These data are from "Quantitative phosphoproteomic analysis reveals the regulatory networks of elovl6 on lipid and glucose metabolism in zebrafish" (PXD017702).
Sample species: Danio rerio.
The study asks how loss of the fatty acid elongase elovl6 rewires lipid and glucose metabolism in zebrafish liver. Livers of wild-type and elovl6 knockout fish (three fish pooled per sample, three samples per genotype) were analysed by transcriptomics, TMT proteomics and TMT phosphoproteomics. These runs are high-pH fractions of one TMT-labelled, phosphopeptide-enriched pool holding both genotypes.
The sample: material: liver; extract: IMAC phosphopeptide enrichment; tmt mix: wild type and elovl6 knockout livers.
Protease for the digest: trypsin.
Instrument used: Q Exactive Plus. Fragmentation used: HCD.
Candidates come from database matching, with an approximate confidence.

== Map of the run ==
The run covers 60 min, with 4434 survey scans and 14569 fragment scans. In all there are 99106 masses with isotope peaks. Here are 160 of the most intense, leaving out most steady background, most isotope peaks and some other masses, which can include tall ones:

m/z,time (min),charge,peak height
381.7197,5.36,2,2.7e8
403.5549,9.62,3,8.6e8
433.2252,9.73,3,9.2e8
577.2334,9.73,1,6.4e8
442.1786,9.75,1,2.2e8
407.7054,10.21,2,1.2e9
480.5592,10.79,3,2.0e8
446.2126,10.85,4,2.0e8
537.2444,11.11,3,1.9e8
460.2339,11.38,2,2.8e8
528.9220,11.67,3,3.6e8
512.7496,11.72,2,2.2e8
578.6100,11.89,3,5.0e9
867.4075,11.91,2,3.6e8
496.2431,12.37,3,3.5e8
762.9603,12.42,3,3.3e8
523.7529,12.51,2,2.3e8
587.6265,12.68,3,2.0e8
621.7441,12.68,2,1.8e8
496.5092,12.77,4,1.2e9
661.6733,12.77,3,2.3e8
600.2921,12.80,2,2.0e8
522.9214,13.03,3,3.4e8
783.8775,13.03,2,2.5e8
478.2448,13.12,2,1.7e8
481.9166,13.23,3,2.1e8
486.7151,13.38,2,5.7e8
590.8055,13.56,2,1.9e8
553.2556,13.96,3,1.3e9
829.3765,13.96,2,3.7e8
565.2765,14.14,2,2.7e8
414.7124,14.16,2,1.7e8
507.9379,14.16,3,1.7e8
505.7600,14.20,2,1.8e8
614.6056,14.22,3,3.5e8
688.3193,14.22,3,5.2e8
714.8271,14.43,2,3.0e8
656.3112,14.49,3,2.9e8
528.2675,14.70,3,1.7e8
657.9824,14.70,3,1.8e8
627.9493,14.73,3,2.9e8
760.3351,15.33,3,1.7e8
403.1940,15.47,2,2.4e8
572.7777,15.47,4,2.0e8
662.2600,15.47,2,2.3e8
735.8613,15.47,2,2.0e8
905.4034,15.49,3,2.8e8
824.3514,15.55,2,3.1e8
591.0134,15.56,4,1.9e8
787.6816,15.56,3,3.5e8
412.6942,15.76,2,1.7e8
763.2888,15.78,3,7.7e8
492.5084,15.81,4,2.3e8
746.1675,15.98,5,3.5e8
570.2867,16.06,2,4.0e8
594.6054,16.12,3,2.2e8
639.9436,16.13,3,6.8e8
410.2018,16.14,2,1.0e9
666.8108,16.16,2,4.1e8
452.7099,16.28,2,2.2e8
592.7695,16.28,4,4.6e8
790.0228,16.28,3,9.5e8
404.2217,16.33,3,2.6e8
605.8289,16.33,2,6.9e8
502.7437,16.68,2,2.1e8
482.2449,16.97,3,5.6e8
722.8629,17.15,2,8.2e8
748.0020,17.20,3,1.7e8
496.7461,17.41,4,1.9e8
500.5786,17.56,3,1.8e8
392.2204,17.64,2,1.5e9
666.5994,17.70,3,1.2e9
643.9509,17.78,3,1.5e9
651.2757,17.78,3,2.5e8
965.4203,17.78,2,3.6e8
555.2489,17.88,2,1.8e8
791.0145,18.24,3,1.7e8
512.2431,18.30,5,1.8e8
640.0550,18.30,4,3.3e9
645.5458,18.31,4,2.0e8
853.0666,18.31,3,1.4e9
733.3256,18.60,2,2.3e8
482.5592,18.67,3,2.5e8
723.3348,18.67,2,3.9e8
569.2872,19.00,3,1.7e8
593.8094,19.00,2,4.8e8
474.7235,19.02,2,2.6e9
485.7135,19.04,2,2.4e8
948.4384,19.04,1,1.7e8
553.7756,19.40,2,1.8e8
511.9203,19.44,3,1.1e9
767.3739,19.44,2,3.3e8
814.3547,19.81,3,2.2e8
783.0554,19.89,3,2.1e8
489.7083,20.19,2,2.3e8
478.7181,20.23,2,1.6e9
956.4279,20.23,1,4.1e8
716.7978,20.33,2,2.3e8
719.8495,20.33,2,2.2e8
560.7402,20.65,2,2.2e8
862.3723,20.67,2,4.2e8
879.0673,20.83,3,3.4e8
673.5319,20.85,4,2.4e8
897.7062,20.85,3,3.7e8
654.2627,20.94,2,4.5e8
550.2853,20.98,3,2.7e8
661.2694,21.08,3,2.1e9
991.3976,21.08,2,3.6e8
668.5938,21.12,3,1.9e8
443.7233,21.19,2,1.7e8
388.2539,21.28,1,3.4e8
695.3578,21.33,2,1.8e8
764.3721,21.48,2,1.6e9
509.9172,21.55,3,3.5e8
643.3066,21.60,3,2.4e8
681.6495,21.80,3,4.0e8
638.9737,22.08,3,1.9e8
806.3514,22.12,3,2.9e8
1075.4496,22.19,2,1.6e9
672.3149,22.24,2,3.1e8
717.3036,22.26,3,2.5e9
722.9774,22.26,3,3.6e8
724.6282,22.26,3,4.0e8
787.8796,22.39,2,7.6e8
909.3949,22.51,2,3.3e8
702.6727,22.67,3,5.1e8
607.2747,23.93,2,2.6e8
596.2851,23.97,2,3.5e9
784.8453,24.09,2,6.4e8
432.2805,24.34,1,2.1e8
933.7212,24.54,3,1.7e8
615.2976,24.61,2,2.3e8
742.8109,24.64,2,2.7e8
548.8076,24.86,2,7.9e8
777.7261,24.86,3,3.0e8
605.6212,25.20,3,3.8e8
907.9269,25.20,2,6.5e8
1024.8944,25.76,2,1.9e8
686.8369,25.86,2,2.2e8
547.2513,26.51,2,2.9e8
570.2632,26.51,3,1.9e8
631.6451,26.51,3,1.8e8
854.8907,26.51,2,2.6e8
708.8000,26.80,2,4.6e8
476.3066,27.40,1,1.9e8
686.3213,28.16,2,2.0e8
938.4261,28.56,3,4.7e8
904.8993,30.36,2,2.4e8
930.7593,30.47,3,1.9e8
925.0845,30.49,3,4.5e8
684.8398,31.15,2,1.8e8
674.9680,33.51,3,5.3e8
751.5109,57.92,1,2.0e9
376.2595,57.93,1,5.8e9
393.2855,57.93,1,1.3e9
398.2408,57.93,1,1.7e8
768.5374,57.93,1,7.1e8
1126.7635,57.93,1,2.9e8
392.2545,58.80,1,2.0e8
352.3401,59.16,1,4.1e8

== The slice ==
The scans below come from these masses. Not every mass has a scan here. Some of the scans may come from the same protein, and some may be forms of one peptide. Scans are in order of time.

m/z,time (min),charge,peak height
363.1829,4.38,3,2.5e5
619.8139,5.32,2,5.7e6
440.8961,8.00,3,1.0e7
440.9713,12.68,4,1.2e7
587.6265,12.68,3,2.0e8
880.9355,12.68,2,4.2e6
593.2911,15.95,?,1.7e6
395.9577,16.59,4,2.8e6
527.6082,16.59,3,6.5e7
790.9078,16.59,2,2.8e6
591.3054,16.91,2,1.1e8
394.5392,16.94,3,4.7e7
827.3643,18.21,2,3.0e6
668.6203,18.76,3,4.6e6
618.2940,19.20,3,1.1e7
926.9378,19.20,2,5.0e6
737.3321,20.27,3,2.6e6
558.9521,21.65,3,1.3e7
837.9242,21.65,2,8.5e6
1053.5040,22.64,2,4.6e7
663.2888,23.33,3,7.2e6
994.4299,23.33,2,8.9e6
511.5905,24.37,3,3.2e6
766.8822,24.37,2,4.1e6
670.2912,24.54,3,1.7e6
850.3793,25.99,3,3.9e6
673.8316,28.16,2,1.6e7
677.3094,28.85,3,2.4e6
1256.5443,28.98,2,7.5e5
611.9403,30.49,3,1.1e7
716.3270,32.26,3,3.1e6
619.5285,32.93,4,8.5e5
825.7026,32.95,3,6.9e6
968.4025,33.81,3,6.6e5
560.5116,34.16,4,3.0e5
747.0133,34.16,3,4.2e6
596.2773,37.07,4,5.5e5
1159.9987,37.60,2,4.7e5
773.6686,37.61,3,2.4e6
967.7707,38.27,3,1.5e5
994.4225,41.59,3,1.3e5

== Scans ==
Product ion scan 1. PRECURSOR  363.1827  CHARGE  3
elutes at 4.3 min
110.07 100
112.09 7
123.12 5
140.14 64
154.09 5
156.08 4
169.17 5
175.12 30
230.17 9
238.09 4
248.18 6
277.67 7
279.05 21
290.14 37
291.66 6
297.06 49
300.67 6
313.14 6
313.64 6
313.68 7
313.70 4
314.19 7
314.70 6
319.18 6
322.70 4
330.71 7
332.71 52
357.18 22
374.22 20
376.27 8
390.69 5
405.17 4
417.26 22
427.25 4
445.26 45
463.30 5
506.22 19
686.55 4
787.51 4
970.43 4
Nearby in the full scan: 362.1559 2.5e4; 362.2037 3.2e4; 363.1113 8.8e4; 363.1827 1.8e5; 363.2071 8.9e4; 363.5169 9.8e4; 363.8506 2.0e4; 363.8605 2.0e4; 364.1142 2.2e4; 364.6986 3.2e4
Hits:
* (tmt)-SGAHTDDR (very likely)
Protein: Golgin-45 isoform X1 (blzf1, A0AC58JKB7)
Peak annotations:
110.07: imm. H
112.09: imm. R-NH3
175.12: y1
230.17: cleaved tag
290.14: y2
291.66: b4++
313.14: y5-H2O++
357.18: precursor-H2O+++
374.22: b2
390.69: b6-H2O++
405.17: y3
417.26: a3
427.25: b3-H2O
445.26: b3
506.22: y4

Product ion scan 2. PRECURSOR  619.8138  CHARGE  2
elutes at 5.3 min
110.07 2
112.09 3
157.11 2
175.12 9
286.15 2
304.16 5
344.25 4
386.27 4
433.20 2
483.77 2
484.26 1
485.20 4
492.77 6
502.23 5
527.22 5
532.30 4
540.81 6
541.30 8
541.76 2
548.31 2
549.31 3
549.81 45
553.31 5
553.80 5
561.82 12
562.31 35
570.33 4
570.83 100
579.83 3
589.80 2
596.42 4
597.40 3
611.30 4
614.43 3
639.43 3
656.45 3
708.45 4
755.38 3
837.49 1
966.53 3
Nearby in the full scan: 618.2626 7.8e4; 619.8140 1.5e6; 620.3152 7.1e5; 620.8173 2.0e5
Hits:
* (tmt)-RPRS(ph)EER (likely)
Protein: Serine/arginine repetitive matrix protein 2 isoform X1 (srrm2, A0A8M9PZ27), if the peptide is right
Peak annotations:
112.09: imm. R-NH3
157.11: y1-H2O
175.12: y1
286.15: y2-H2O
304.16: y2
386.27: b1
433.20: y3
483.77: b6-H3PO4++
502.23: y4-H3PO4
570.83: precursor-H3PO4++
611.30: precursor-NH3++
639.43: b3
708.45: b4-H3PO4
755.38: y6-H3PO4
837.49: b5-H3PO4
966.53: b6-H3PO4

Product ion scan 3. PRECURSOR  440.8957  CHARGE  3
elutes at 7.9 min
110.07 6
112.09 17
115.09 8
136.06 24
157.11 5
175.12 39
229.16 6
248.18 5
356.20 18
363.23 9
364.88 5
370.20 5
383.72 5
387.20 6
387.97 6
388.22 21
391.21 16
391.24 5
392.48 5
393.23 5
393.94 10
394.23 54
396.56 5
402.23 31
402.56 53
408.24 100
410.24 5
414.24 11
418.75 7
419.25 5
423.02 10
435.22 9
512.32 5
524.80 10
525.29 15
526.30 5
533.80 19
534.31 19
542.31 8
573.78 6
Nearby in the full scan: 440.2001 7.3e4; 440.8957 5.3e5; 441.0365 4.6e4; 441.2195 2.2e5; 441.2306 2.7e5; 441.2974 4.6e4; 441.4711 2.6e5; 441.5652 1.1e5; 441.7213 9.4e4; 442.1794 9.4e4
Hits: not identified

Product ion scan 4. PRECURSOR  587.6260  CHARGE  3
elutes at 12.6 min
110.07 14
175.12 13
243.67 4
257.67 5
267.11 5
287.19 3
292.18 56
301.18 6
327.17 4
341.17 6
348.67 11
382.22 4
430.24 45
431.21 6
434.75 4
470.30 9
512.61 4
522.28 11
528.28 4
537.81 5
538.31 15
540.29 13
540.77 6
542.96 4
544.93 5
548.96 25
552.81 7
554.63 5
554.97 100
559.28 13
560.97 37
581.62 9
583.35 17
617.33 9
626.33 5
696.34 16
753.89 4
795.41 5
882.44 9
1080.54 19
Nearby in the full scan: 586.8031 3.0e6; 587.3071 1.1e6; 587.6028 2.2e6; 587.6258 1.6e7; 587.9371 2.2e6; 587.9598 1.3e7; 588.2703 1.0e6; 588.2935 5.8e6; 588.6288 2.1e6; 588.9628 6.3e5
Hits:
* (tmt)-RQS(ph)PTSVHEPSAR (near certain)
Protein: Serine/arginine repetitive matrix protein 2 isoform X1 (srrm2, A0A8M9PZ27)
Peak annotations:
110.07: imm. H
175.12: y1
257.67: b2++
267.11: int. HE
292.18: b3-H3PO4++
341.17: b3++
348.67: y6++
430.24: y4
431.21: b5-H2O++
434.75: b6-H3PO4++
540.77: y10++
552.81: b8-H3PO4++
554.97: precursor-H3PO4+++
559.28: y5
581.62: precursor-H2O+++
583.35: b3-H3PO4
617.33: b9-H3PO4++
696.34: y6
795.41: y7
882.44: y8
1080.54: y10

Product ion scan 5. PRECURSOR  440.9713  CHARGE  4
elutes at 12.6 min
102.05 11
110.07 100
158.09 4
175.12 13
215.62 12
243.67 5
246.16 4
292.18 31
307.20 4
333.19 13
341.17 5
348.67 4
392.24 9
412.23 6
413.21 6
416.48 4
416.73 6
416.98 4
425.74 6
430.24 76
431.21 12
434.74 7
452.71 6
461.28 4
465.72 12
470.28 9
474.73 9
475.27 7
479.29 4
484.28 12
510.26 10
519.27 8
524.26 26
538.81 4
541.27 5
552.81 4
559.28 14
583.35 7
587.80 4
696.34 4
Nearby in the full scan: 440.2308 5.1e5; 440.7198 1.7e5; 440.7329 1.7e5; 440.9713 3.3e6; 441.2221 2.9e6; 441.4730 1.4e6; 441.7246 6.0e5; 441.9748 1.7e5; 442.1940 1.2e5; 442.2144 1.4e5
The same neutral mass as scan 4, in a different charge state and at about the same time. The peaks in common include that scan's b3++, y1, y4, y5, y6 and y6++.
Hits:
* (tmt)-RQS(ph)PTSVHEPSAR (near certain)
Protein: Serine/arginine repetitive matrix protein 2 isoform X1 (srrm2, A0A8M9PZ27)
Peak annotations:
102.05: imm. E
110.07: imm. H
158.09: y1-NH3
175.12: y1
215.62: y4++
246.16: y2
292.18: b3-H3PO4++
333.19: y3
341.17: b3++
348.67: y6++
412.23: y4-H2O
413.21: y4-NH3
430.24: y4
431.21: b5-H2O++
434.74: b6-H3PO4++
474.73: b6-H2O++
484.28: b7-H3PO4++
524.26: b7-H2O++
541.27: y5-H2O
552.81: b8-H3PO4++
559.28: y5
583.35: b3-H3PO4
696.34: y6

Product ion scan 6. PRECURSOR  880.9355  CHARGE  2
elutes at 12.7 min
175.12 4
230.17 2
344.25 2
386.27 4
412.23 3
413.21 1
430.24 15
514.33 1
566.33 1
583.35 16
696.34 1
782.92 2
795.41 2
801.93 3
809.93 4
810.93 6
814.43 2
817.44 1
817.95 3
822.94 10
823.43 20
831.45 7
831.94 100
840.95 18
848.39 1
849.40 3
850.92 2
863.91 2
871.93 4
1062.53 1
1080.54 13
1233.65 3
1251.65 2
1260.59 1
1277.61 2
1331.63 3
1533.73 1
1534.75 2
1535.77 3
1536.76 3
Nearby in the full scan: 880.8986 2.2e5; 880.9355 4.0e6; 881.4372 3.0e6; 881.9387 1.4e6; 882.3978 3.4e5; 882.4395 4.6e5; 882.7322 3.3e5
Same neutral mass as scan 4, at another charge and at about the same time. Shared peaks include that scan's y1, y4, y6, y7 and y10.
Hits:
* (tmt)-RQS(ph)PTSVHEPSAR (near certain)
Protein: Serine/arginine repetitive matrix protein 2 isoform X1 (srrm2, A0A8M9PZ27)
Peak annotations:
175.12: y1
230.17: cleaved tag
386.27: b1
412.23: y4-H2O
413.21: y4-NH3
430.24: y4
514.33: b2
583.35: b3-H3PO4
696.34: y6
795.41: y7
831.94: precursor-H3PO4++
871.93: precursor-H2O++
1062.53: y10-H2O
1080.54: y10
1233.65: b9-H3PO4
1277.61: y12-H3PO4
1331.63: b9

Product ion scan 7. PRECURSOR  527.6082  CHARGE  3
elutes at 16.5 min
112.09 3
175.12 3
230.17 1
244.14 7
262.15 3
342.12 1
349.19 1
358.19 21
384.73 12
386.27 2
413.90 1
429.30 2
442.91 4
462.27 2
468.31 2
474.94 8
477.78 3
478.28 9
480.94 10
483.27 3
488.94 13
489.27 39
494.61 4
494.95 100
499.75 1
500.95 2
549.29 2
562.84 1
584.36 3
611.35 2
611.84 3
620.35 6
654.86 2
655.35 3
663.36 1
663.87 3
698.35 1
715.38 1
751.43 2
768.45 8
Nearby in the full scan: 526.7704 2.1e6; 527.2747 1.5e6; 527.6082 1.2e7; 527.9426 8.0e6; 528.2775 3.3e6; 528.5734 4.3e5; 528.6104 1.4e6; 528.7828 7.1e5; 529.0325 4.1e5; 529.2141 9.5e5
Hits:
* (tmt)-RVPADSLRDS(ph)R (very likely)
Protein: Serine/arginine repetitive matrix protein 2 isoform X1 (srrm2, A0A8M9PZ27)
Peak annotations:
112.09: imm. R-NH3
175.12: y1
230.17: cleaved tag
244.14: y2-H3PO4
342.12: y2
358.19: y6-H3PO4++
384.73: b5++
386.27: b1
468.31: b2-NH3
494.95: precursor-H3PO4+++
499.75: y9-H3PO4++
549.29: y10-H3PO4++
562.84: b8++
611.35: b9-H2O++
611.84: b9-NH3++
620.35: b9++
654.86: b10-H3PO4++
715.38: y6-H3PO4
751.43: b5-NH3
768.45: b5

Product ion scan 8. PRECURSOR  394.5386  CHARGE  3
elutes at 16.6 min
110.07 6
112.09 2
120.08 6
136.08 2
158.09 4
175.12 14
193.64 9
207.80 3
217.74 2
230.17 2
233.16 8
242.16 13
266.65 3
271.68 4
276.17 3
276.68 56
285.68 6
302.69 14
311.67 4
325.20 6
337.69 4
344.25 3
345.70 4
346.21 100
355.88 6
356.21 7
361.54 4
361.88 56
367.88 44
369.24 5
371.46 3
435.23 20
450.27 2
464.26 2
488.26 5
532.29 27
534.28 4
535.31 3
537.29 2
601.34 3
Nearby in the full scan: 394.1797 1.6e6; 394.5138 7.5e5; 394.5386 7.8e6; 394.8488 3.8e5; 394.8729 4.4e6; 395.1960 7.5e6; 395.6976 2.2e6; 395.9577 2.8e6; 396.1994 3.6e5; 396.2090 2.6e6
Hits:
* (tmt)-RPS(ph)PPYR (near certain)
Protein: Serine/arginine repetitive matrix protein 2 isoform X1 (srrm2, A0A8M9PZ27)
Peak annotations:
112.09: imm. R-NH3
136.08: imm. Y
158.09: y1-NH3
175.12: y1
193.64: b1++
230.17: cleaved tag
242.16: b2++
266.65: y4++
276.68: b3-H3PO4++
325.20: b4-H3PO4++
361.88: precursor-H3PO4+++
435.23: y3
532.29: y4

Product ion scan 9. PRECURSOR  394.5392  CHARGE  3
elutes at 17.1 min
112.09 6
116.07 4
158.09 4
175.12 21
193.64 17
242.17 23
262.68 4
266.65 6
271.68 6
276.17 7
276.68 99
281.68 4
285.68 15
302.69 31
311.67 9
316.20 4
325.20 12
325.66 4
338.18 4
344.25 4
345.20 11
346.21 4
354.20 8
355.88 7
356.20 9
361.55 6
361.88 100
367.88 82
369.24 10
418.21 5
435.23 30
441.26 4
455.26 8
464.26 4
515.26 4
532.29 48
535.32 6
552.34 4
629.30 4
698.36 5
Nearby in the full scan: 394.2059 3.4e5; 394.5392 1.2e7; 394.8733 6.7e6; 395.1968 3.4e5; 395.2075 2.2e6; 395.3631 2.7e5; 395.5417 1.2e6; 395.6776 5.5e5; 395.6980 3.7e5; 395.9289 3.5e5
Same precursor as scan 8. Shared peaks include scan 8's b1++, b2++, y1, y3, y4 and y4++.
Hits:
* (tmt)-RPS(ph)PPYR (near certain)
Protein: Serine/arginine repetitive matrix protein 2 isoform X1 (srrm2, A0A8M9PZ27)
Peak annotations:
112.09: imm. R-NH3
158.09: y1-NH3
175.12: y1
193.64: b1++
242.17: b2++
266.65: y4++
276.68: b3-H3PO4++
325.20: b4-H3PO4++
325.66: b3++
338.18: y2
361.88: precursor-H3PO4+++
418.21: y3-NH3
435.23: y3
455.26: b6-H3PO4++
515.26: y4-NH3
532.29: y4
552.34: b3-H3PO4
698.36: y6-H3PO4

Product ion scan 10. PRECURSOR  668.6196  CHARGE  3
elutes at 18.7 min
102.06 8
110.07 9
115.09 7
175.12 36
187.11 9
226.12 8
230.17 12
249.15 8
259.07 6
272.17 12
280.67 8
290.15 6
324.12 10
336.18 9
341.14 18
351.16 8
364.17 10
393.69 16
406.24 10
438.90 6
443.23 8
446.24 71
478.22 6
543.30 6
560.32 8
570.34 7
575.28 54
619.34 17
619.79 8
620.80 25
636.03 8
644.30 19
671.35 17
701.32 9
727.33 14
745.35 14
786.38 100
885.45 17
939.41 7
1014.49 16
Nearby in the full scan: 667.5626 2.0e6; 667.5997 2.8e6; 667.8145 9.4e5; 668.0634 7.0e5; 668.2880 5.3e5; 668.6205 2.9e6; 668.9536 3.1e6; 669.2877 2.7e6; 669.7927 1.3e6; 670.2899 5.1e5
Hits:
* (tmt)-SEPQDVEM(ox)TS(ph)PSTDR (near certain)
Protein: Nuclear receptor corepressor 1 isoform X1 (ncor1, A0A8M3B2M9)
Peak annotations:
102.06: imm. E
175.12: y1
226.12: int. PQ
230.17: cleaved tag
290.15: y2
341.14: int. PQD
446.24: b2
478.22: y4
543.30: b3
575.28: y5
644.30: y6-H3PO4
671.35: b4
745.35: y7-H3PO4
786.38: b5
885.45: b6
1014.49: b7

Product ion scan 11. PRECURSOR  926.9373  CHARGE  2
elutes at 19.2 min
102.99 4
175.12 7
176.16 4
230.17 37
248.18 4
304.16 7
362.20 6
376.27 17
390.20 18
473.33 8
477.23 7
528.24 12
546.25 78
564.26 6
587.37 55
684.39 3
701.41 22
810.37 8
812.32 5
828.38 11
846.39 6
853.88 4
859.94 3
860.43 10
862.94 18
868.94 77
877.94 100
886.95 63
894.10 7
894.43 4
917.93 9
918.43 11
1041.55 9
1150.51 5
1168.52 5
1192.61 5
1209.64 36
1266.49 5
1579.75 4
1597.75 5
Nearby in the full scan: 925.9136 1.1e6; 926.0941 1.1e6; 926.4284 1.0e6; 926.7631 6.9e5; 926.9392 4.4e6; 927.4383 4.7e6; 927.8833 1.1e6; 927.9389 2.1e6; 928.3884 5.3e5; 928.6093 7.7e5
Hits:
* (tmt)-C(cam)SS(ph)PANPENPNK(tmt) (near certain)
Protein: Serine/threonine-protein phosphatase 6 regulatory subunit 2 isoform X1 (ppp6r2b, A0AC58HWN3)
Peak annotations:
230.17: cleaved tag
362.20: a1
376.27: y1
390.20: b1
477.23: b2
546.25: b3-H3PO4
587.37: y3
684.39: y4-NH3
701.41: y4
812.32: b5
828.38: b6-H3PO4
877.94: precursor-H3PO4++
917.93: precursor-H2O++
918.43: precursor-NH3++
1041.55: y7
1168.52: b9-H3PO4
1192.61: y9-NH3
1209.64: y9
1266.49: b9

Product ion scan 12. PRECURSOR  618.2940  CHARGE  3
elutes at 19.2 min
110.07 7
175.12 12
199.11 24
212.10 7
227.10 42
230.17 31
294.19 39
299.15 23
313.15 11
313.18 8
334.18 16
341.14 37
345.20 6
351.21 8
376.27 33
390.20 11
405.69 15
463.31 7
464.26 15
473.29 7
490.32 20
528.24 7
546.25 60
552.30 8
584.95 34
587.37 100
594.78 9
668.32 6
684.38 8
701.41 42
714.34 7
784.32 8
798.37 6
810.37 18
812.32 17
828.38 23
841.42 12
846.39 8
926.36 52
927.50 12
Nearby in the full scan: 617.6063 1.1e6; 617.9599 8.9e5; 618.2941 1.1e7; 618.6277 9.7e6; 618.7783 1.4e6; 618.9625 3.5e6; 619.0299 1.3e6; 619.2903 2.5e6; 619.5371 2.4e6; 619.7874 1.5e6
The same neutral mass as scan 11, in a different charge state and at about the same time. Recurring here: scan 11's b1, b5, y1, y3 and y4.
Hits:
* (tmt)-C(cam)SS(ph)PANPENPNK(tmt) (very likely)
* (tmt)-C(cam)S(ph)SPANPENPNK(tmt) (long shot)
Protein: Serine/threonine-protein phosphatase 6 regulatory subunit 2 isoform X1 (ppp6r2b, A0AC58HWN3)
Peak annotations, assuming the first:
199.11: int. PE-CO
212.10: int. NP
227.10: int. PE
230.17: cleaved tag
294.19: y3++
341.14: int. NPE
351.21: y4++
376.27: y1
390.20: b1
464.26: y6++
473.29: y2-NH3
490.32: y2
546.25: b3-H3PO4
587.37: y3
684.38: y4-NH3
701.41: y4
714.34: b5-H3PO4
784.32: a5
812.32: b5
828.38: b6-H3PO4
926.36: b6
927.50: y6

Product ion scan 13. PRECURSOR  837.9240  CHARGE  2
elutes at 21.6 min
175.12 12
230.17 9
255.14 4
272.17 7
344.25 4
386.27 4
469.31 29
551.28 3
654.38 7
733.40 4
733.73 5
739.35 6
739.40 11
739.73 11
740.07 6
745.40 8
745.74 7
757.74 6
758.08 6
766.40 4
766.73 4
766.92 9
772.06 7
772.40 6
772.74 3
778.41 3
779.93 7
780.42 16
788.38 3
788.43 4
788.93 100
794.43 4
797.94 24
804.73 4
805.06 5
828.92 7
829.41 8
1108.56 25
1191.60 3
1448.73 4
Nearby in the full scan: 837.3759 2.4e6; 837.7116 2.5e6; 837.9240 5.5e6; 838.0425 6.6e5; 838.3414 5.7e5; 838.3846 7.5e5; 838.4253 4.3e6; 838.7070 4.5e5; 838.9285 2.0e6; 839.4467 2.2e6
Hits:
* (tmt)-RT(ph)PTYSSTSIPR (very likely)
Protein: Nuclear receptor corepressor 1 isoform X1 (ncor1, A0A8M3B2M9)
Peak annotations:
175.12: y1
230.17: cleaved tag
255.14: y2-NH3
272.17: y2
386.27: b1
469.31: b2-H3PO4
788.93: precursor-H3PO4++
828.92: precursor-H2O++
829.41: precursor-NH3++
1108.56: y10
1191.60: y11-H3PO4

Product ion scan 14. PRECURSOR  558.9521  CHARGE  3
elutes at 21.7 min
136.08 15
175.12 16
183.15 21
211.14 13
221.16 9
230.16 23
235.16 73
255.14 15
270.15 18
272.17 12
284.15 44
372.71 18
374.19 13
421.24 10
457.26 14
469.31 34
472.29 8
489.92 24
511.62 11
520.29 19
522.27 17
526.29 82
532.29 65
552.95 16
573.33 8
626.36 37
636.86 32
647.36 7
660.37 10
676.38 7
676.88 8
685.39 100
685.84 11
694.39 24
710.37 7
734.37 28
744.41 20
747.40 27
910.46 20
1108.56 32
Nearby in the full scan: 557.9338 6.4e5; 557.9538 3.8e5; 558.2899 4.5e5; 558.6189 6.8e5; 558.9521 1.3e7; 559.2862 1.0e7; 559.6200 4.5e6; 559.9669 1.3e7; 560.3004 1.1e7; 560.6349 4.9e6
The same neutral mass as scan 13, in a different charge state and at about the same time. The peaks in common include that scan's y1, y2 and y10.
Hits:
* (tmt)-RT(ph)PTYSSTSIPR (near certain)
Protein: Nuclear receptor corepressor 1 isoform X1 (ncor1, A0A8M3B2M9)
Peak annotations:
136.08: imm. Y
175.12: y1
183.15: int. IP-CO
211.14: int. IP
235.16: b2-H3PO4++
255.14: y2-NH3
272.17: y2
284.15: b2++
374.19: b4-H2O++
469.31: b2-H3PO4
472.29: y4
526.29: precursor-H3PO4+++
552.95: precursor-H2O+++
573.33: y5
660.37: y6
747.40: y7
910.46: y8
1108.56: y10

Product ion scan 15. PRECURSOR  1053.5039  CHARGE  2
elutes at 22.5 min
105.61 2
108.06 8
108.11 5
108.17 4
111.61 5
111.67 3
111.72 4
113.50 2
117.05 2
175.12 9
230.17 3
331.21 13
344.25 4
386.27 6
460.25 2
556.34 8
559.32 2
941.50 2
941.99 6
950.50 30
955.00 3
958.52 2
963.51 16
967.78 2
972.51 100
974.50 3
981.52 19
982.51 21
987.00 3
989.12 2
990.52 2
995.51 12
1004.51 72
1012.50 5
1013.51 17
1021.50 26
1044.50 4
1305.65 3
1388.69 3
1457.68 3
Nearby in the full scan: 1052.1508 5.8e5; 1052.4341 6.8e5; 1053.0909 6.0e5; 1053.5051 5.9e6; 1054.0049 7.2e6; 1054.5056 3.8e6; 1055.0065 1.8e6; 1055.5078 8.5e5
Hits:
* (tmt)-RTS(ph)M(ox)GGTQQQFVEGVR (likely)
* (tmt)-RT(ph)SM(ox)GGTQQQFVEGVR (long shot)
Protein: Catenin beta-1 (ctnnb1, F1QGH7)
Peak annotations, assuming the first:
175.12: y1
230.17: cleaved tag
331.21: y3
386.27: b1
460.25: y4
556.34: b3-H3PO4
559.32: y5
1004.51: precursor-H3PO4++
1021.50: precursor-CH4SO++
1044.50: precursor-H2O++
1305.65: y12
1388.69: y13-CH4SO

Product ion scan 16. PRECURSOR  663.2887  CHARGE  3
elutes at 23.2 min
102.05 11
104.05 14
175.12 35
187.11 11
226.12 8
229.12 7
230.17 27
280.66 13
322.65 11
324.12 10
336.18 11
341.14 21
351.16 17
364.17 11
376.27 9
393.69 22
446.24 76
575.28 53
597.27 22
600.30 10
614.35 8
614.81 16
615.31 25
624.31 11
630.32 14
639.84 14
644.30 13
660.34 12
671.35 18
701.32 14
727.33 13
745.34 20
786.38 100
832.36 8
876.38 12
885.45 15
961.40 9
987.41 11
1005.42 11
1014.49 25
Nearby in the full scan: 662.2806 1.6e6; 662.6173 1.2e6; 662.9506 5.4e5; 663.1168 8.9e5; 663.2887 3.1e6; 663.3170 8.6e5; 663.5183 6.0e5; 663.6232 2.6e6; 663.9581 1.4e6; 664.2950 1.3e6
Compared with scan 10, the neutral mass is about 15.99 Da lighter. Shared peaks include scan 10's b2, b4, b5, b6, b7, y1 and y5.
Hits:
* (tmt)-SEPQDVEMTS(ph)PSTDR (near certain)
Protein: Nuclear receptor corepressor 1 isoform X1 (ncor1, A0A8M3B2M9)
Peak annotations:
102.05: imm. E
104.05: imm. M
175.12: y1
226.12: int. PQ
229.12: int. VE
230.17: cleaved tag
322.65: y6-H3PO4++
341.14: int. PQD
446.24: b2
575.28: y5
644.30: y6-H3PO4
671.35: b4
745.34: y7-H3PO4
786.38: b5
876.38: y8-H3PO4
885.45: b6
1005.42: y9-H3PO4
1014.49: b7

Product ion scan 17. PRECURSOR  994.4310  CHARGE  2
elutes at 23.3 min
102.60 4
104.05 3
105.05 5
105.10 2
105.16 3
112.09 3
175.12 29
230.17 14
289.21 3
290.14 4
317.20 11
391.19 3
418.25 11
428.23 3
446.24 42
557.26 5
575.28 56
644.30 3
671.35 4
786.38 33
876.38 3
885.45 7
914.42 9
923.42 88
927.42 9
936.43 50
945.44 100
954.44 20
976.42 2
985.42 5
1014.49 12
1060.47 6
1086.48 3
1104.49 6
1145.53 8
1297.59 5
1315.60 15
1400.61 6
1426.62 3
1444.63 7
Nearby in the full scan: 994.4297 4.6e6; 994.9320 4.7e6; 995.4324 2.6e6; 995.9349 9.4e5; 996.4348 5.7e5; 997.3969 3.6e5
Same neutral mass as scan 16, at another charge and at about the same time. The peaks in common include scan 16's b2, b4, b5, b6, b7, y1 and y5.
Hits:
* (tmt)-SEPQDVEMTS(ph)PSTDR (near certain)
Protein: Nuclear receptor corepressor 1 isoform X1 (ncor1, A0A8M3B2M9)
Peak annotations:
112.09: imm. R-NH3
175.12: y1
230.17: cleaved tag
289.21: a1
290.14: y2
317.20: b1
391.19: y3
418.25: a2
428.23: b2-H2O
446.24: b2
557.26: y5-H2O
575.28: y5
644.30: y6-H3PO4
671.35: b4
786.38: b5
876.38: y8-H3PO4
885.45: b6
945.44: precursor-H3PO4++
985.42: precursor-H2O++
1014.49: b7
1104.49: y10-H3PO4
1145.53: b8
1315.60: b10-H3PO4
1444.63: y13-H3PO4

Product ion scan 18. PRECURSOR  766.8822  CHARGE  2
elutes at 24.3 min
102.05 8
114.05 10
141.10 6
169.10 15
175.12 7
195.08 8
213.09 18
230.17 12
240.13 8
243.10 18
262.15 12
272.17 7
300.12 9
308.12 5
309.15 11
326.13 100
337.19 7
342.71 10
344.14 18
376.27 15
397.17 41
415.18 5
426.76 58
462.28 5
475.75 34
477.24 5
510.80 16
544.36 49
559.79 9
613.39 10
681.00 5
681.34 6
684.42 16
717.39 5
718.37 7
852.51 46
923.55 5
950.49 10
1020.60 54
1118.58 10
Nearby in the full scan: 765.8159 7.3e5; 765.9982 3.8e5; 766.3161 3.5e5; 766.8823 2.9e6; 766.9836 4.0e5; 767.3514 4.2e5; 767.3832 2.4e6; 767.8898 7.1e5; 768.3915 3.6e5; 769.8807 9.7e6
Hits:
* (ac)-AETAPAPAAS(ph)PAK(tmt) (near certain)
Protein: Histone H1-like (si:ch1073-159d7.5, A0A8M1RS86)
Peak annotations:
102.05: imm. E
114.05: b1
141.10: int. AP-CO
169.10: int. AP
230.17: cleaved tag
240.13: int. APA
243.10: b2
326.13: b3-H2O
337.19: int. APAP
344.14: b3
376.27: y1
397.17: b4-H2O
415.18: b4
426.76: y7-H3PO4++
462.28: y8-H3PO4++
475.75: y7++
510.80: y9-H3PO4++
544.36: y3
559.79: y9++
613.39: y4-H3PO4
684.42: y5-H3PO4
852.51: y7-H3PO4
923.55: y8-H3PO4
950.49: y7
1020.60: y9-H3PO4
1118.58: y9

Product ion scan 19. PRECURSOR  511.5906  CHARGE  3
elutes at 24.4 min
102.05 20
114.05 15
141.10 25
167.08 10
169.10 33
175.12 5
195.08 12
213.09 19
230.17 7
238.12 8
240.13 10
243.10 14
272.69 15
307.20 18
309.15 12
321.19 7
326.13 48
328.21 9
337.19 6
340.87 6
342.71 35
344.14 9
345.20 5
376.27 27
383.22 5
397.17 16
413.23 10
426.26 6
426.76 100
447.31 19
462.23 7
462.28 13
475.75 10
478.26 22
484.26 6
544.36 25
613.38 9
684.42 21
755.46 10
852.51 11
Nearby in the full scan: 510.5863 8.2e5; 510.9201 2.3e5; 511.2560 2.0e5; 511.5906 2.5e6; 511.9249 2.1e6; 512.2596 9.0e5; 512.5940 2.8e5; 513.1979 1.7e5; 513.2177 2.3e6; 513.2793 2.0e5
The same neutral mass as scan 18, in a different charge state and at about the same time. Shared peaks include that scan's b1, b2, b3, y1, y3 and y7++.
Hits:
* (ac)-AETAPAPAAS(ph)PAK(tmt) (near certain)
Protein: Histone H1-like (si:ch1073-159d7.5, A0A8M1RS86)
Peak annotations:
102.05: imm. E
114.05: b1
141.10: int. AP-CO
169.10: int. AP
230.17: cleaved tag
240.13: int. APA
243.10: b2
272.69: y3++
307.20: y4-H3PO4++
326.13: b3-H2O
337.19: int. APAP
342.71: y5-H3PO4++
344.14: b3
376.27: y1
397.17: b4-H2O
426.76: y7-H3PO4++
447.31: y2
462.28: y8-H3PO4++
475.75: y7++
544.36: y3
613.38: y4-H3PO4
684.42: y5-H3PO4
755.46: y6-H3PO4
852.51: y7-H3PO4

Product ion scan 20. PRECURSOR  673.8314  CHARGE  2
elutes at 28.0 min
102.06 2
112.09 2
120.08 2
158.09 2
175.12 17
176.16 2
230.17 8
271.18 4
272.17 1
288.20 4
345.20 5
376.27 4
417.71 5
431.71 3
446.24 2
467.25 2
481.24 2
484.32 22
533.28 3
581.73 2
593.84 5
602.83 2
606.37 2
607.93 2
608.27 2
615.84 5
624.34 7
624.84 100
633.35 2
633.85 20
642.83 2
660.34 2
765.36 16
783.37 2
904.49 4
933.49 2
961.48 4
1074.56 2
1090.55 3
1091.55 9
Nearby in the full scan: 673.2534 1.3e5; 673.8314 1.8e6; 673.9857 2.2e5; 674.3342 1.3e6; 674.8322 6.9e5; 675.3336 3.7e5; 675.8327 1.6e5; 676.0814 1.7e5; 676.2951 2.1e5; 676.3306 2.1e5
Hits:
* (tmt)-DTSYS(ph)PVIR (near certain)
Protein: Zinc finger MYM-type protein 4 isoform X1 (si:ch211-266o15.1, A0AC58HQT1)
Peak annotations:
112.09: imm. R-NH3
158.09: y1-NH3
175.12: y1
230.17: cleaved tag
271.18: y2-NH3
288.20: y2
345.20: b1
446.24: b2
484.32: y4
533.28: b3
624.84: precursor-H3PO4++
765.36: b5-H3PO4
904.49: y8-H3PO4
961.48: b7-H3PO4
1074.56: b8-H3PO4

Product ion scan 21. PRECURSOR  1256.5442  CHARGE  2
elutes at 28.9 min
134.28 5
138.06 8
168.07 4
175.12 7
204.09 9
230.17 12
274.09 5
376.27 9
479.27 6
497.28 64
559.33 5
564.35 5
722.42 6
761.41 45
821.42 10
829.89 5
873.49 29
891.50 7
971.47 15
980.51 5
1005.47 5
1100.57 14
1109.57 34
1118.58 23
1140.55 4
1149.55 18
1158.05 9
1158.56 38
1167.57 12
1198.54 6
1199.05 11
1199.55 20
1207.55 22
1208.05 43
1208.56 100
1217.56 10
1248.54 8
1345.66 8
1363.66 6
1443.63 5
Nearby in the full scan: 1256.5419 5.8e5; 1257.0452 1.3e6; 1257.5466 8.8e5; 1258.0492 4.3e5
Hits:
* (tmt)-ERYT(ph)PTETSS(ph)PPLS(ph)PPQR (toss-up)
* (tmt)-ERYTPTETS(ph)S(ph)PPLS(ph)PPQR (long shot)
Protein: Serine/arginine repetitive matrix protein 2 isoform X1 (srrm2, A0A8M9PZ27), if the peptide is right
Peak annotations, assuming the first:
175.12: y1
230.17: cleaved tag
479.27: y4-H2O
497.28: y4
761.41: b4-H3PO4
873.49: y8-H3PO4
971.47: y8
1207.55: precursor-H3PO4++
1208.05: precursor-H3PO4++ isotope
1208.56: precursor-H3PO4++ 2nd isotope
1443.63: b10-H3PO4

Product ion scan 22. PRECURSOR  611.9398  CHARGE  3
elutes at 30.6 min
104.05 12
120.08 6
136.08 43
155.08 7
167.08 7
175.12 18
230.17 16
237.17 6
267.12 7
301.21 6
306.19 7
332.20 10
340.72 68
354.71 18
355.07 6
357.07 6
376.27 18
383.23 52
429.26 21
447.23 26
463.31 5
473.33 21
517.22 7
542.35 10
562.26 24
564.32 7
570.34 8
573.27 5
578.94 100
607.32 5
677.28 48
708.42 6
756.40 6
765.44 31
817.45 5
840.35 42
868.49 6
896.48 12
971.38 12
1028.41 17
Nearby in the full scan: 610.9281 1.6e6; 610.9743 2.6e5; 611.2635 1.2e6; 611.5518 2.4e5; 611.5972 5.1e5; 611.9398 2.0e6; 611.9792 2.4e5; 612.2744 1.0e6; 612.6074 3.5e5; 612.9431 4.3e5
Hits:
* (tmt)-AQLS(ph)PGMYDDSNAR (near certain)
Protein: Nuclear receptor corepressor 1 isoform X1 (ncor1, A0A8M3B2M9)
Peak annotations:
104.05: imm. M
136.08: imm. Y
155.08: int. PG
175.12: y1
230.17: cleaved tag
301.21: b1
429.26: b2
447.23: y4
542.35: b3
562.26: y5
677.28: y6
708.42: b5-H3PO4
765.44: b6-H3PO4
840.35: y7
896.48: b7-H3PO4
971.38: y8
1028.41: y9

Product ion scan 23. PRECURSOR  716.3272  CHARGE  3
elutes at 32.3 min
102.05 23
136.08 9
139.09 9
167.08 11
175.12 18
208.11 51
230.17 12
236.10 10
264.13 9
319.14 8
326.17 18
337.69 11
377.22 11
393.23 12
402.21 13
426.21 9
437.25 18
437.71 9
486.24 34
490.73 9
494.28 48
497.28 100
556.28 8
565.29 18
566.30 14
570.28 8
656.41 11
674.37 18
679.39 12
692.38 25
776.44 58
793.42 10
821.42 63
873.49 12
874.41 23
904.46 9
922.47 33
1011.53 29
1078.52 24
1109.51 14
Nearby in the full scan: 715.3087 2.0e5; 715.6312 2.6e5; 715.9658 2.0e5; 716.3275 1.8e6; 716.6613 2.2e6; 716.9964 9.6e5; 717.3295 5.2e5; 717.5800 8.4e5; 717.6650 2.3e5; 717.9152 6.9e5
Hits:
* (tmt)-YTPTETSS(ph)PPLS(ph)PPQR (very likely)
* (tmt)-YTPTETS(ph)SPPLS(ph)PPQR (long shot)
Protein: Serine/arginine repetitive matrix protein 2 isoform X1 (srrm2, A0A8M9PZ27)
Peak annotations, assuming the first:
102.05: imm. E
136.08: imm. Y
175.12: y1
230.17: cleaved tag
393.23: b1
437.25: y8-H3PO4++
437.71: y7++
486.24: y8++
494.28: b2
497.28: y4
566.30: y5-H3PO4
674.37: b4-H2O
679.39: y6-H3PO4
692.38: b4
776.44: y7-H3PO4
793.42: a5
821.42: b5
873.49: y8-H3PO4
874.41: y7
904.46: b6-H2O
922.47: b6
1078.52: b8-H3PO4

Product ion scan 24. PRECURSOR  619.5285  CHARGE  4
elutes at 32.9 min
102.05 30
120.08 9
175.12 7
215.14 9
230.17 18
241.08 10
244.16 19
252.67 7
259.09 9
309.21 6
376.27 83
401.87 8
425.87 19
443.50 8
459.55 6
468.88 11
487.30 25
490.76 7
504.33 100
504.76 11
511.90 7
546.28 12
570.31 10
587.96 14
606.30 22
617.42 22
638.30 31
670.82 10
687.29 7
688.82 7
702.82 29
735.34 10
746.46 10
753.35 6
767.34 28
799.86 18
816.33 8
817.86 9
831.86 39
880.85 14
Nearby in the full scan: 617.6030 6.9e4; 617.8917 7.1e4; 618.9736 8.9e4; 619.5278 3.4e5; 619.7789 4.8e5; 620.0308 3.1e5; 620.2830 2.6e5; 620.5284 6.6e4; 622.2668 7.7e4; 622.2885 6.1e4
Hits:
* (tmt)-RM(ox)EAAGFT(ph)S(ph)DEEEIQK(tmt) (very likely)
Protein: Protein canopy homolog 3 (cnpy3, A3KNS2)
Peak annotations:
102.05: imm. E
120.08: imm. F
230.17: cleaved tag
241.08: int. EE-H2O
244.16: y2-NH3++
252.67: y2++
259.09: int. EE
309.21: y3++
376.27: y1
487.30: y2-NH3
504.33: y2
504.76: b7++
546.28: b8-H3PO4++
617.42: y3
687.29: b10-H3PO4++
746.46: y4
816.33: b12-H3PO4++
880.85: b13-H3PO4++

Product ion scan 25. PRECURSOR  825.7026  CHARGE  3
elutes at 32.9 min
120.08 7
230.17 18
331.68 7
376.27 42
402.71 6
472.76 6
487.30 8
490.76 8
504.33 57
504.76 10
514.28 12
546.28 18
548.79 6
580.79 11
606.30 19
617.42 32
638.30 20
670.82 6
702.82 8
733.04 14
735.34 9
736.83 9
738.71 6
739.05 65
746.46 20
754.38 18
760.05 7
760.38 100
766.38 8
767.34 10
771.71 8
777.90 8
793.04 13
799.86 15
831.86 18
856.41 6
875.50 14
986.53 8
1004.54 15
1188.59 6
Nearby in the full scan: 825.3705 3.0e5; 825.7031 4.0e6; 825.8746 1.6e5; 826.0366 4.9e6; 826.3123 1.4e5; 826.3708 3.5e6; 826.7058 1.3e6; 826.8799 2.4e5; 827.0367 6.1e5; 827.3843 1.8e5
Same neutral mass as scan 24, at another charge and at about the same time. Shared peaks include that scan's b7++, y1, y2, y3 and y4.
Hits:
* (tmt)-RM(ox)EAAGFT(ph)S(ph)DEEEIQK(tmt) (near certain)
Protein: Protein canopy homolog 3 (cnpy3, A3KNS2)
Peak annotations:
120.08: imm. F
230.17: cleaved tag
331.68: b3++
376.27: y1
402.71: b5++
487.30: y2-NH3
504.33: y2
504.76: b7++
546.28: b8-H3PO4++
617.42: y3
746.46: y4
793.04: precursor-H3PO4+++
875.50: y5
986.53: y6-H2O
1004.54: y6
1188.59: y8-H3PO4

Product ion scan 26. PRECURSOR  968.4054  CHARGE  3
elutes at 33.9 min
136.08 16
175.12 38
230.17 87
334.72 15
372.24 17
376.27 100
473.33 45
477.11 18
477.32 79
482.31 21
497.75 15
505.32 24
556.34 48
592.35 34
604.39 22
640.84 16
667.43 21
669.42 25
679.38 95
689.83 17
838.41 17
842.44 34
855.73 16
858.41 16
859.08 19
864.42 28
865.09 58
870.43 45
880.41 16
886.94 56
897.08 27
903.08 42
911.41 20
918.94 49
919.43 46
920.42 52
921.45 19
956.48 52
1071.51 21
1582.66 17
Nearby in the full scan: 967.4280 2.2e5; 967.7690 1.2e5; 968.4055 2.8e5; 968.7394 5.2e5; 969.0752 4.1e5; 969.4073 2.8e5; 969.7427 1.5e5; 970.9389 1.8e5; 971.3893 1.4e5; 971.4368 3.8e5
Hits:
* (tmt)-RS(ph)TLGS(ph)TLSS(ph)DEEDNYSDTK(tmt) (long shot)
* (tmt)-RSTLGS(ph)T(ph)LSS(ph)DEEDNYSDTK(tmt) (long shot)
* (tmt)-RS(ph)TLGS(ph)TLS(ph)SDEEDNYSDTK(tmt) (long shot)
* (tmt)-RS(ph)TLGST(ph)LSS(ph)DEEDNYSDTK(tmt) (long shot)
Protein: Cingulin (cgn, Q1L8T5), if the peptide is right
Peak annotations, assuming the first:
136.08: imm. Y
230.17: cleaved tag
376.27: y1
477.32: y2
497.75: b7-H3PO4++
556.34: b3-H3PO4
592.35: y3
669.42: b4-H3PO4
679.38: y4
842.44: y5
956.48: y6
1071.51: y7

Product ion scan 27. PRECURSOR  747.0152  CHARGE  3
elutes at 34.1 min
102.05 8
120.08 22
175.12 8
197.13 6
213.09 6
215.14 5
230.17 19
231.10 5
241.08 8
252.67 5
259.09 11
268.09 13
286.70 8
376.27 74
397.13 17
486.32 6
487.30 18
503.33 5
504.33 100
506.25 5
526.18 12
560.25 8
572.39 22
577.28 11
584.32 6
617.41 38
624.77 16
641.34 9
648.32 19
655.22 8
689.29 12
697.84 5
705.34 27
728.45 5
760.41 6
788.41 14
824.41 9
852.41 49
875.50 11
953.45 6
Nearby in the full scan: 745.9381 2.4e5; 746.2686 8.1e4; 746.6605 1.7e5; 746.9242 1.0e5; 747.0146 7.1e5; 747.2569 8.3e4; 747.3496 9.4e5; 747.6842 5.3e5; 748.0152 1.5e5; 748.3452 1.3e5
Relative to scan 24, the neutral mass is about 236.06 Da lighter. Shared peaks include that scan's y1, y2, y2++ and y3.
Hits:
* (tmt)-M(ox)EAAGFTS(ph)DEEEIQK(tmt) (near certain)
Protein: Protein canopy homolog 3 (cnpy3, A3KNS2)
Peak annotations:
102.05: imm. E
120.08: imm. F
230.17: cleaved tag
231.10: int. EE-CO
241.08: int. EE-H2O
252.67: y2++
259.09: int. EE
376.27: y1
486.32: y2-H2O
487.30: y2-NH3
504.33: y2
506.25: b2
577.28: b3
584.32: b4-CH4SO
617.41: y3
641.34: b5-CH4SO
648.32: b4
705.34: b5
728.45: y4-H2O
788.41: b6-CH4SO
824.41: a6
852.41: b6
875.50: y5
953.45: b7

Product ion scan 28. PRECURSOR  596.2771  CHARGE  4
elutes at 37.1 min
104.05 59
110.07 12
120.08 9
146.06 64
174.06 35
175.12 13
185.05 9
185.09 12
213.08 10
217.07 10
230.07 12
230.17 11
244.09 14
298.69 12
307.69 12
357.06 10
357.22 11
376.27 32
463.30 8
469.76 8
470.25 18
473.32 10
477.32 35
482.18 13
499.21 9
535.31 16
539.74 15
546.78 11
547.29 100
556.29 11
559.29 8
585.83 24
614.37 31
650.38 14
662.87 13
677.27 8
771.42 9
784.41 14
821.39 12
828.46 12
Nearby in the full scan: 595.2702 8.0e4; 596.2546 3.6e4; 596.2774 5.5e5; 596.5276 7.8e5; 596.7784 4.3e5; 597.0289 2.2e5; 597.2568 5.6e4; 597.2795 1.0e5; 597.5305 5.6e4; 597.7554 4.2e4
Hits: unidentified

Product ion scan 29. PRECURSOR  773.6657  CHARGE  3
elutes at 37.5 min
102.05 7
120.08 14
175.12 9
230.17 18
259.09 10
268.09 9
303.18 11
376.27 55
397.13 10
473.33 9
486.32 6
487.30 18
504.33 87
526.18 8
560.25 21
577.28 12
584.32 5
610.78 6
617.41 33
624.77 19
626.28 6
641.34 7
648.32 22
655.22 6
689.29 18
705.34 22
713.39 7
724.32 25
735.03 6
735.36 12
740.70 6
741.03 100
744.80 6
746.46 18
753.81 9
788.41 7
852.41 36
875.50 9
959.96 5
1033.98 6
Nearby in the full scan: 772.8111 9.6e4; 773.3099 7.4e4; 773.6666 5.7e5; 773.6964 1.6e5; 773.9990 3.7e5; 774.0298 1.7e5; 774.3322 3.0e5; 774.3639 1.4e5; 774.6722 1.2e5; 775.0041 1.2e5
Relative to scan 27, this peptide measures about 79.95 Da heavier. The peaks in common include that scan's b3, b4, b5, b6, y1, y2, y3 and y5.
Hits:
* (tmt)-M(ox)EAAGFT(ph)S(ph)DEEEIQK(tmt) (near certain)
Protein: Protein canopy homolog 3 (cnpy3, A3KNS2)
Peak annotations:
102.05: imm. E
120.08: imm. F
230.17: cleaved tag
259.09: int. EE
376.27: y1
486.32: y2-H2O
487.30: y2-NH3
504.33: y2
577.28: b3
584.32: b4-CH4SO
617.41: y3
641.34: b5-CH4SO
648.32: b4
705.34: b5
746.46: y4
788.41: b6-CH4SO
852.41: b6
875.50: y5

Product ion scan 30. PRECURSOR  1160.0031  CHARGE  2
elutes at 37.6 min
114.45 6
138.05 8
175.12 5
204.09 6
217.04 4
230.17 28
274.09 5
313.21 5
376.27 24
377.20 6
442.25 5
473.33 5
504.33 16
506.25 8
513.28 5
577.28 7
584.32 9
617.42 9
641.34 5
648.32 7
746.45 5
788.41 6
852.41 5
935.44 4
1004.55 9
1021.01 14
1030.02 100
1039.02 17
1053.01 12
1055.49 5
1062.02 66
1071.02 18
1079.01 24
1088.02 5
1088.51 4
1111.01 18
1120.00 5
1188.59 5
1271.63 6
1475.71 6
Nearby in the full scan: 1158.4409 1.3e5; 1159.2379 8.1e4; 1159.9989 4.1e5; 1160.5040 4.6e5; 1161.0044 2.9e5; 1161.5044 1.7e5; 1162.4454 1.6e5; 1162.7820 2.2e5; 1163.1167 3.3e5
The same neutral mass as scan 29, at another charge and at about the same time. Recurring here: scan 29's b3, b4, b6, y1, y2, y3 and y4.
Hits:
* (tmt)-M(ox)EAAGFT(ph)S(ph)DEEEIQK(tmt) (near certain)
Protein: Protein canopy homolog 3 (cnpy3, A3KNS2)
Peak annotations:
230.17: cleaved tag
376.27: y1
377.20: b1
442.25: b2-CH4SO
504.33: y2
506.25: b2
513.28: b3-CH4SO
577.28: b3
584.32: b4-CH4SO
617.42: y3
641.34: b5-CH4SO
648.32: b4
746.45: y4
788.41: b6-CH4SO
852.41: b6
935.44: b7-H3PO4
1004.55: y6
1111.01: precursor-H3PO4++
1188.59: y8-H3PO4

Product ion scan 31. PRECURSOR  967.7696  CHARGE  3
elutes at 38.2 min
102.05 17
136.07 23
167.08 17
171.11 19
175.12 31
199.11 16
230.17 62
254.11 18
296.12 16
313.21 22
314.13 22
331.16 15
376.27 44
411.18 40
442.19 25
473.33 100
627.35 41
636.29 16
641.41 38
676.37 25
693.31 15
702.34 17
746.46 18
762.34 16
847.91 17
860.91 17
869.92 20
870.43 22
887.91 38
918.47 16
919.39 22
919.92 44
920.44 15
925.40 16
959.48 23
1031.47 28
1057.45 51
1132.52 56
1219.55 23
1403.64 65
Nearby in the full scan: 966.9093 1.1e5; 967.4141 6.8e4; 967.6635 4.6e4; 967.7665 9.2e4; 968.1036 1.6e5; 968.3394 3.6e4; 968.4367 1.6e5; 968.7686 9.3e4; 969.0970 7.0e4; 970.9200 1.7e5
Hits:
* (tmt)-T(ph)PQGSYNPTDQPSSPDEDFGSPLR (very likely)
Protein: Cingulin (cgn, Q1L8T5)
Peak annotations:
102.05: imm. E
136.07: imm. Y
175.12: y1
230.17: cleaved tag
296.12: int. PTD-H2O
314.13: int. PTD
411.18: b1
442.19: int. PTDQ
636.29: b3
676.37: y6
693.31: b4
762.34: b5-H2O
920.44: y8
925.40: b6-H2O
959.48: b7-H3PO4
1057.45: b7
1132.52: y10
1219.55: y11
1403.64: y13

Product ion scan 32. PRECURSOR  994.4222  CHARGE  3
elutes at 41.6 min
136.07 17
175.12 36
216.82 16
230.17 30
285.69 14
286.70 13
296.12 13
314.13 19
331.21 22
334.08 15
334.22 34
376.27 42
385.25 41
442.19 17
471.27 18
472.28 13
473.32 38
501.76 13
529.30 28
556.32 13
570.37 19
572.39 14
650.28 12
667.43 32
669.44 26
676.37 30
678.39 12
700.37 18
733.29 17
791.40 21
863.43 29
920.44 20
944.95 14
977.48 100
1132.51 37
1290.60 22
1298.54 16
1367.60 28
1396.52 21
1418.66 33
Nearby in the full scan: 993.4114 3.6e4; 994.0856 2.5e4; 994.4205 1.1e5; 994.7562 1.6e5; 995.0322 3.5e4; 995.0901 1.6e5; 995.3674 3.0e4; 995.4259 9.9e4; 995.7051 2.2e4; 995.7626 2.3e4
Compared with scan 31, this peptide measures about 79.96 Da heavier. Recurring here: scan 31's y1, y6, y8 and y10.
Hits:
* (tmt)-TPQGSYNPTDQPS(ph)S(ph)PDEDFGSPLR (near certain)
Protein: Cingulin (cgn, Q1L8T5)
Peak annotations:
136.07: imm. Y
175.12: y1
230.17: cleaved tag
296.12: int. PTD-H2O
314.13: int. PTD
331.21: b1
385.25: y3
442.19: int. PTDQ
472.28: y4
529.30: y5
556.32: b3
676.37: y6
700.37: b5
733.29: y13-H3PO4++
791.40: y7
863.43: b6
920.44: y8
977.48: b7
1132.51: y10
1290.60: b10
1418.66: b11

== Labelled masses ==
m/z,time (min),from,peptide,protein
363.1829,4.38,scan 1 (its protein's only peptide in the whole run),(tmt)-SGAHTDDR,blzf1 (rests on one peptide)
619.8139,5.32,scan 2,(tmt)-RPRS(ph)EER (uncertain),"srrm2, if the peptide is right"
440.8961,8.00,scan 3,unassigned,-
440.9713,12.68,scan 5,(tmt)-RQS(ph)PTSVHEPSAR,srrm2
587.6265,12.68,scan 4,(tmt)-RQS(ph)PTSVHEPSAR,srrm2
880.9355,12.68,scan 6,(tmt)-RQS(ph)PTSVHEPSAR,srrm2
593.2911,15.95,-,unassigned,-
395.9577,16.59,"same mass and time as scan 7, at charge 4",(tmt)-RVPADSLRDS(ph)R,srrm2
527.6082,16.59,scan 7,(tmt)-RVPADSLRDS(ph)R,srrm2
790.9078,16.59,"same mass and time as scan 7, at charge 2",(tmt)-RVPADSLRDS(ph)R,srrm2
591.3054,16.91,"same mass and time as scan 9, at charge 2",(tmt)-RPS(ph)PPYR,srrm2
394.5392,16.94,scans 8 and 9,(tmt)-RPS(ph)PPYR,srrm2
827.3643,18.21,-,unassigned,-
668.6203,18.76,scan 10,(tmt)-SEPQDVEM(ox)TS(ph)PSTDR,ncor1
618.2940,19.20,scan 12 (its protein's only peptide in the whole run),(tmt)-C(cam)SS(ph)PANPENPNK(tmt) (site uncertain),ppp6r2b (rests on one peptide)
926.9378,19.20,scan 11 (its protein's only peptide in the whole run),(tmt)-C(cam)SS(ph)PANPENPNK(tmt),ppp6r2b (rests on one peptide)
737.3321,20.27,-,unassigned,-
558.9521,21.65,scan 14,(tmt)-RT(ph)PTYSSTSIPR,ncor1
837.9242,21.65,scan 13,(tmt)-RT(ph)PTYSSTSIPR,ncor1
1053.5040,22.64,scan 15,(tmt)-RTS(ph)M(ox)GGTQQQFVEGVR (site uncertain),ctnnb1
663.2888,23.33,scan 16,(tmt)-SEPQDVEMTS(ph)PSTDR,ncor1
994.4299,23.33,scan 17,(tmt)-SEPQDVEMTS(ph)PSTDR,ncor1
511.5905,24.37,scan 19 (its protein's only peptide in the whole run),(ac)-AETAPAPAAS(ph)PAK(tmt),Histone H1-like (A0A8M1RS86) (rests on one peptide)
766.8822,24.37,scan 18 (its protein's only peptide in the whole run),(ac)-AETAPAPAAS(ph)PAK(tmt),Histone H1-like (A0A8M1RS86) (rests on one peptide)
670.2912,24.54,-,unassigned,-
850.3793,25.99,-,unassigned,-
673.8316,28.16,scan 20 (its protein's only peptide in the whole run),(tmt)-DTSYS(ph)PVIR,si:ch211-266o15.1 (rests on one peptide)
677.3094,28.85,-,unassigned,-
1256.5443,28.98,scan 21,(tmt)-ERYT(ph)PTETSS(ph)PPLS(ph)PPQR (only a guess),"srrm2, if the peptide is right"
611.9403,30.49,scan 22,(tmt)-AQLS(ph)PGMYDDSNAR,ncor1
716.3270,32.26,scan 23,(tmt)-YTPTETSS(ph)PPLS(ph)PPQR (site uncertain),srrm2
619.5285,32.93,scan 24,(tmt)-RM(ox)EAAGFT(ph)S(ph)DEEEIQK(tmt),cnpy3
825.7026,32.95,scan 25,(tmt)-RM(ox)EAAGFT(ph)S(ph)DEEEIQK(tmt),cnpy3
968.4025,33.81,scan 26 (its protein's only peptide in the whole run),(tmt)-RS(ph)TLGS(ph)TLSS(ph)DEEDNYSDTK(tmt) (only a guess),"cgn, if the peptide is right (rests on one peptide)"
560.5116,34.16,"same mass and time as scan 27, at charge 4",(tmt)-M(ox)EAAGFTS(ph)DEEEIQK(tmt),cnpy3
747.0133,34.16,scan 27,(tmt)-M(ox)EAAGFTS(ph)DEEEIQK(tmt),cnpy3
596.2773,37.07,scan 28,unassigned,-
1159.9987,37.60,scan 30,(tmt)-M(ox)EAAGFT(ph)S(ph)DEEEIQK(tmt),cnpy3
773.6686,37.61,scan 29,(tmt)-M(ox)EAAGFT(ph)S(ph)DEEEIQK(tmt),cnpy3
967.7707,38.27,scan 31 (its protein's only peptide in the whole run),(tmt)-T(ph)PQGSYNPTDQPSSPDEDFGSPLR,cgn (rests on one peptide)
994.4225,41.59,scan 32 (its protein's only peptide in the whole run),(tmt)-TPQGSYNPTDQPS(ph)S(ph)PDEDFGSPLR,cgn (rests on one peptide)

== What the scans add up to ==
- Scans 4, 5, 6, 7, 8, 9 and 23: 4 peptides of Serine/arginine repetitive matrix protein 2 isoform X1 (srrm2, A0A8M9PZ27). These scans cover residues 793-808, 968-974, 1125-1137 and 1233-1243 of its 1281 residues. Scans 2 and 21 may belong here too.
- Scans 10, 13, 14, 16, 17 and 22: 3 peptides of Nuclear receptor corepressor 1 isoform X1 (ncor1, A0A8M3B2M9). These scans cover residues 819-833 and 1490-1515 of its 2438 residues.
- Scans 24, 25, 27, 29 and 30: 2 peptides of Protein canopy homolog 3 (cnpy3, A3KNS2). These scans cover residues 250-265 of its 276 residues.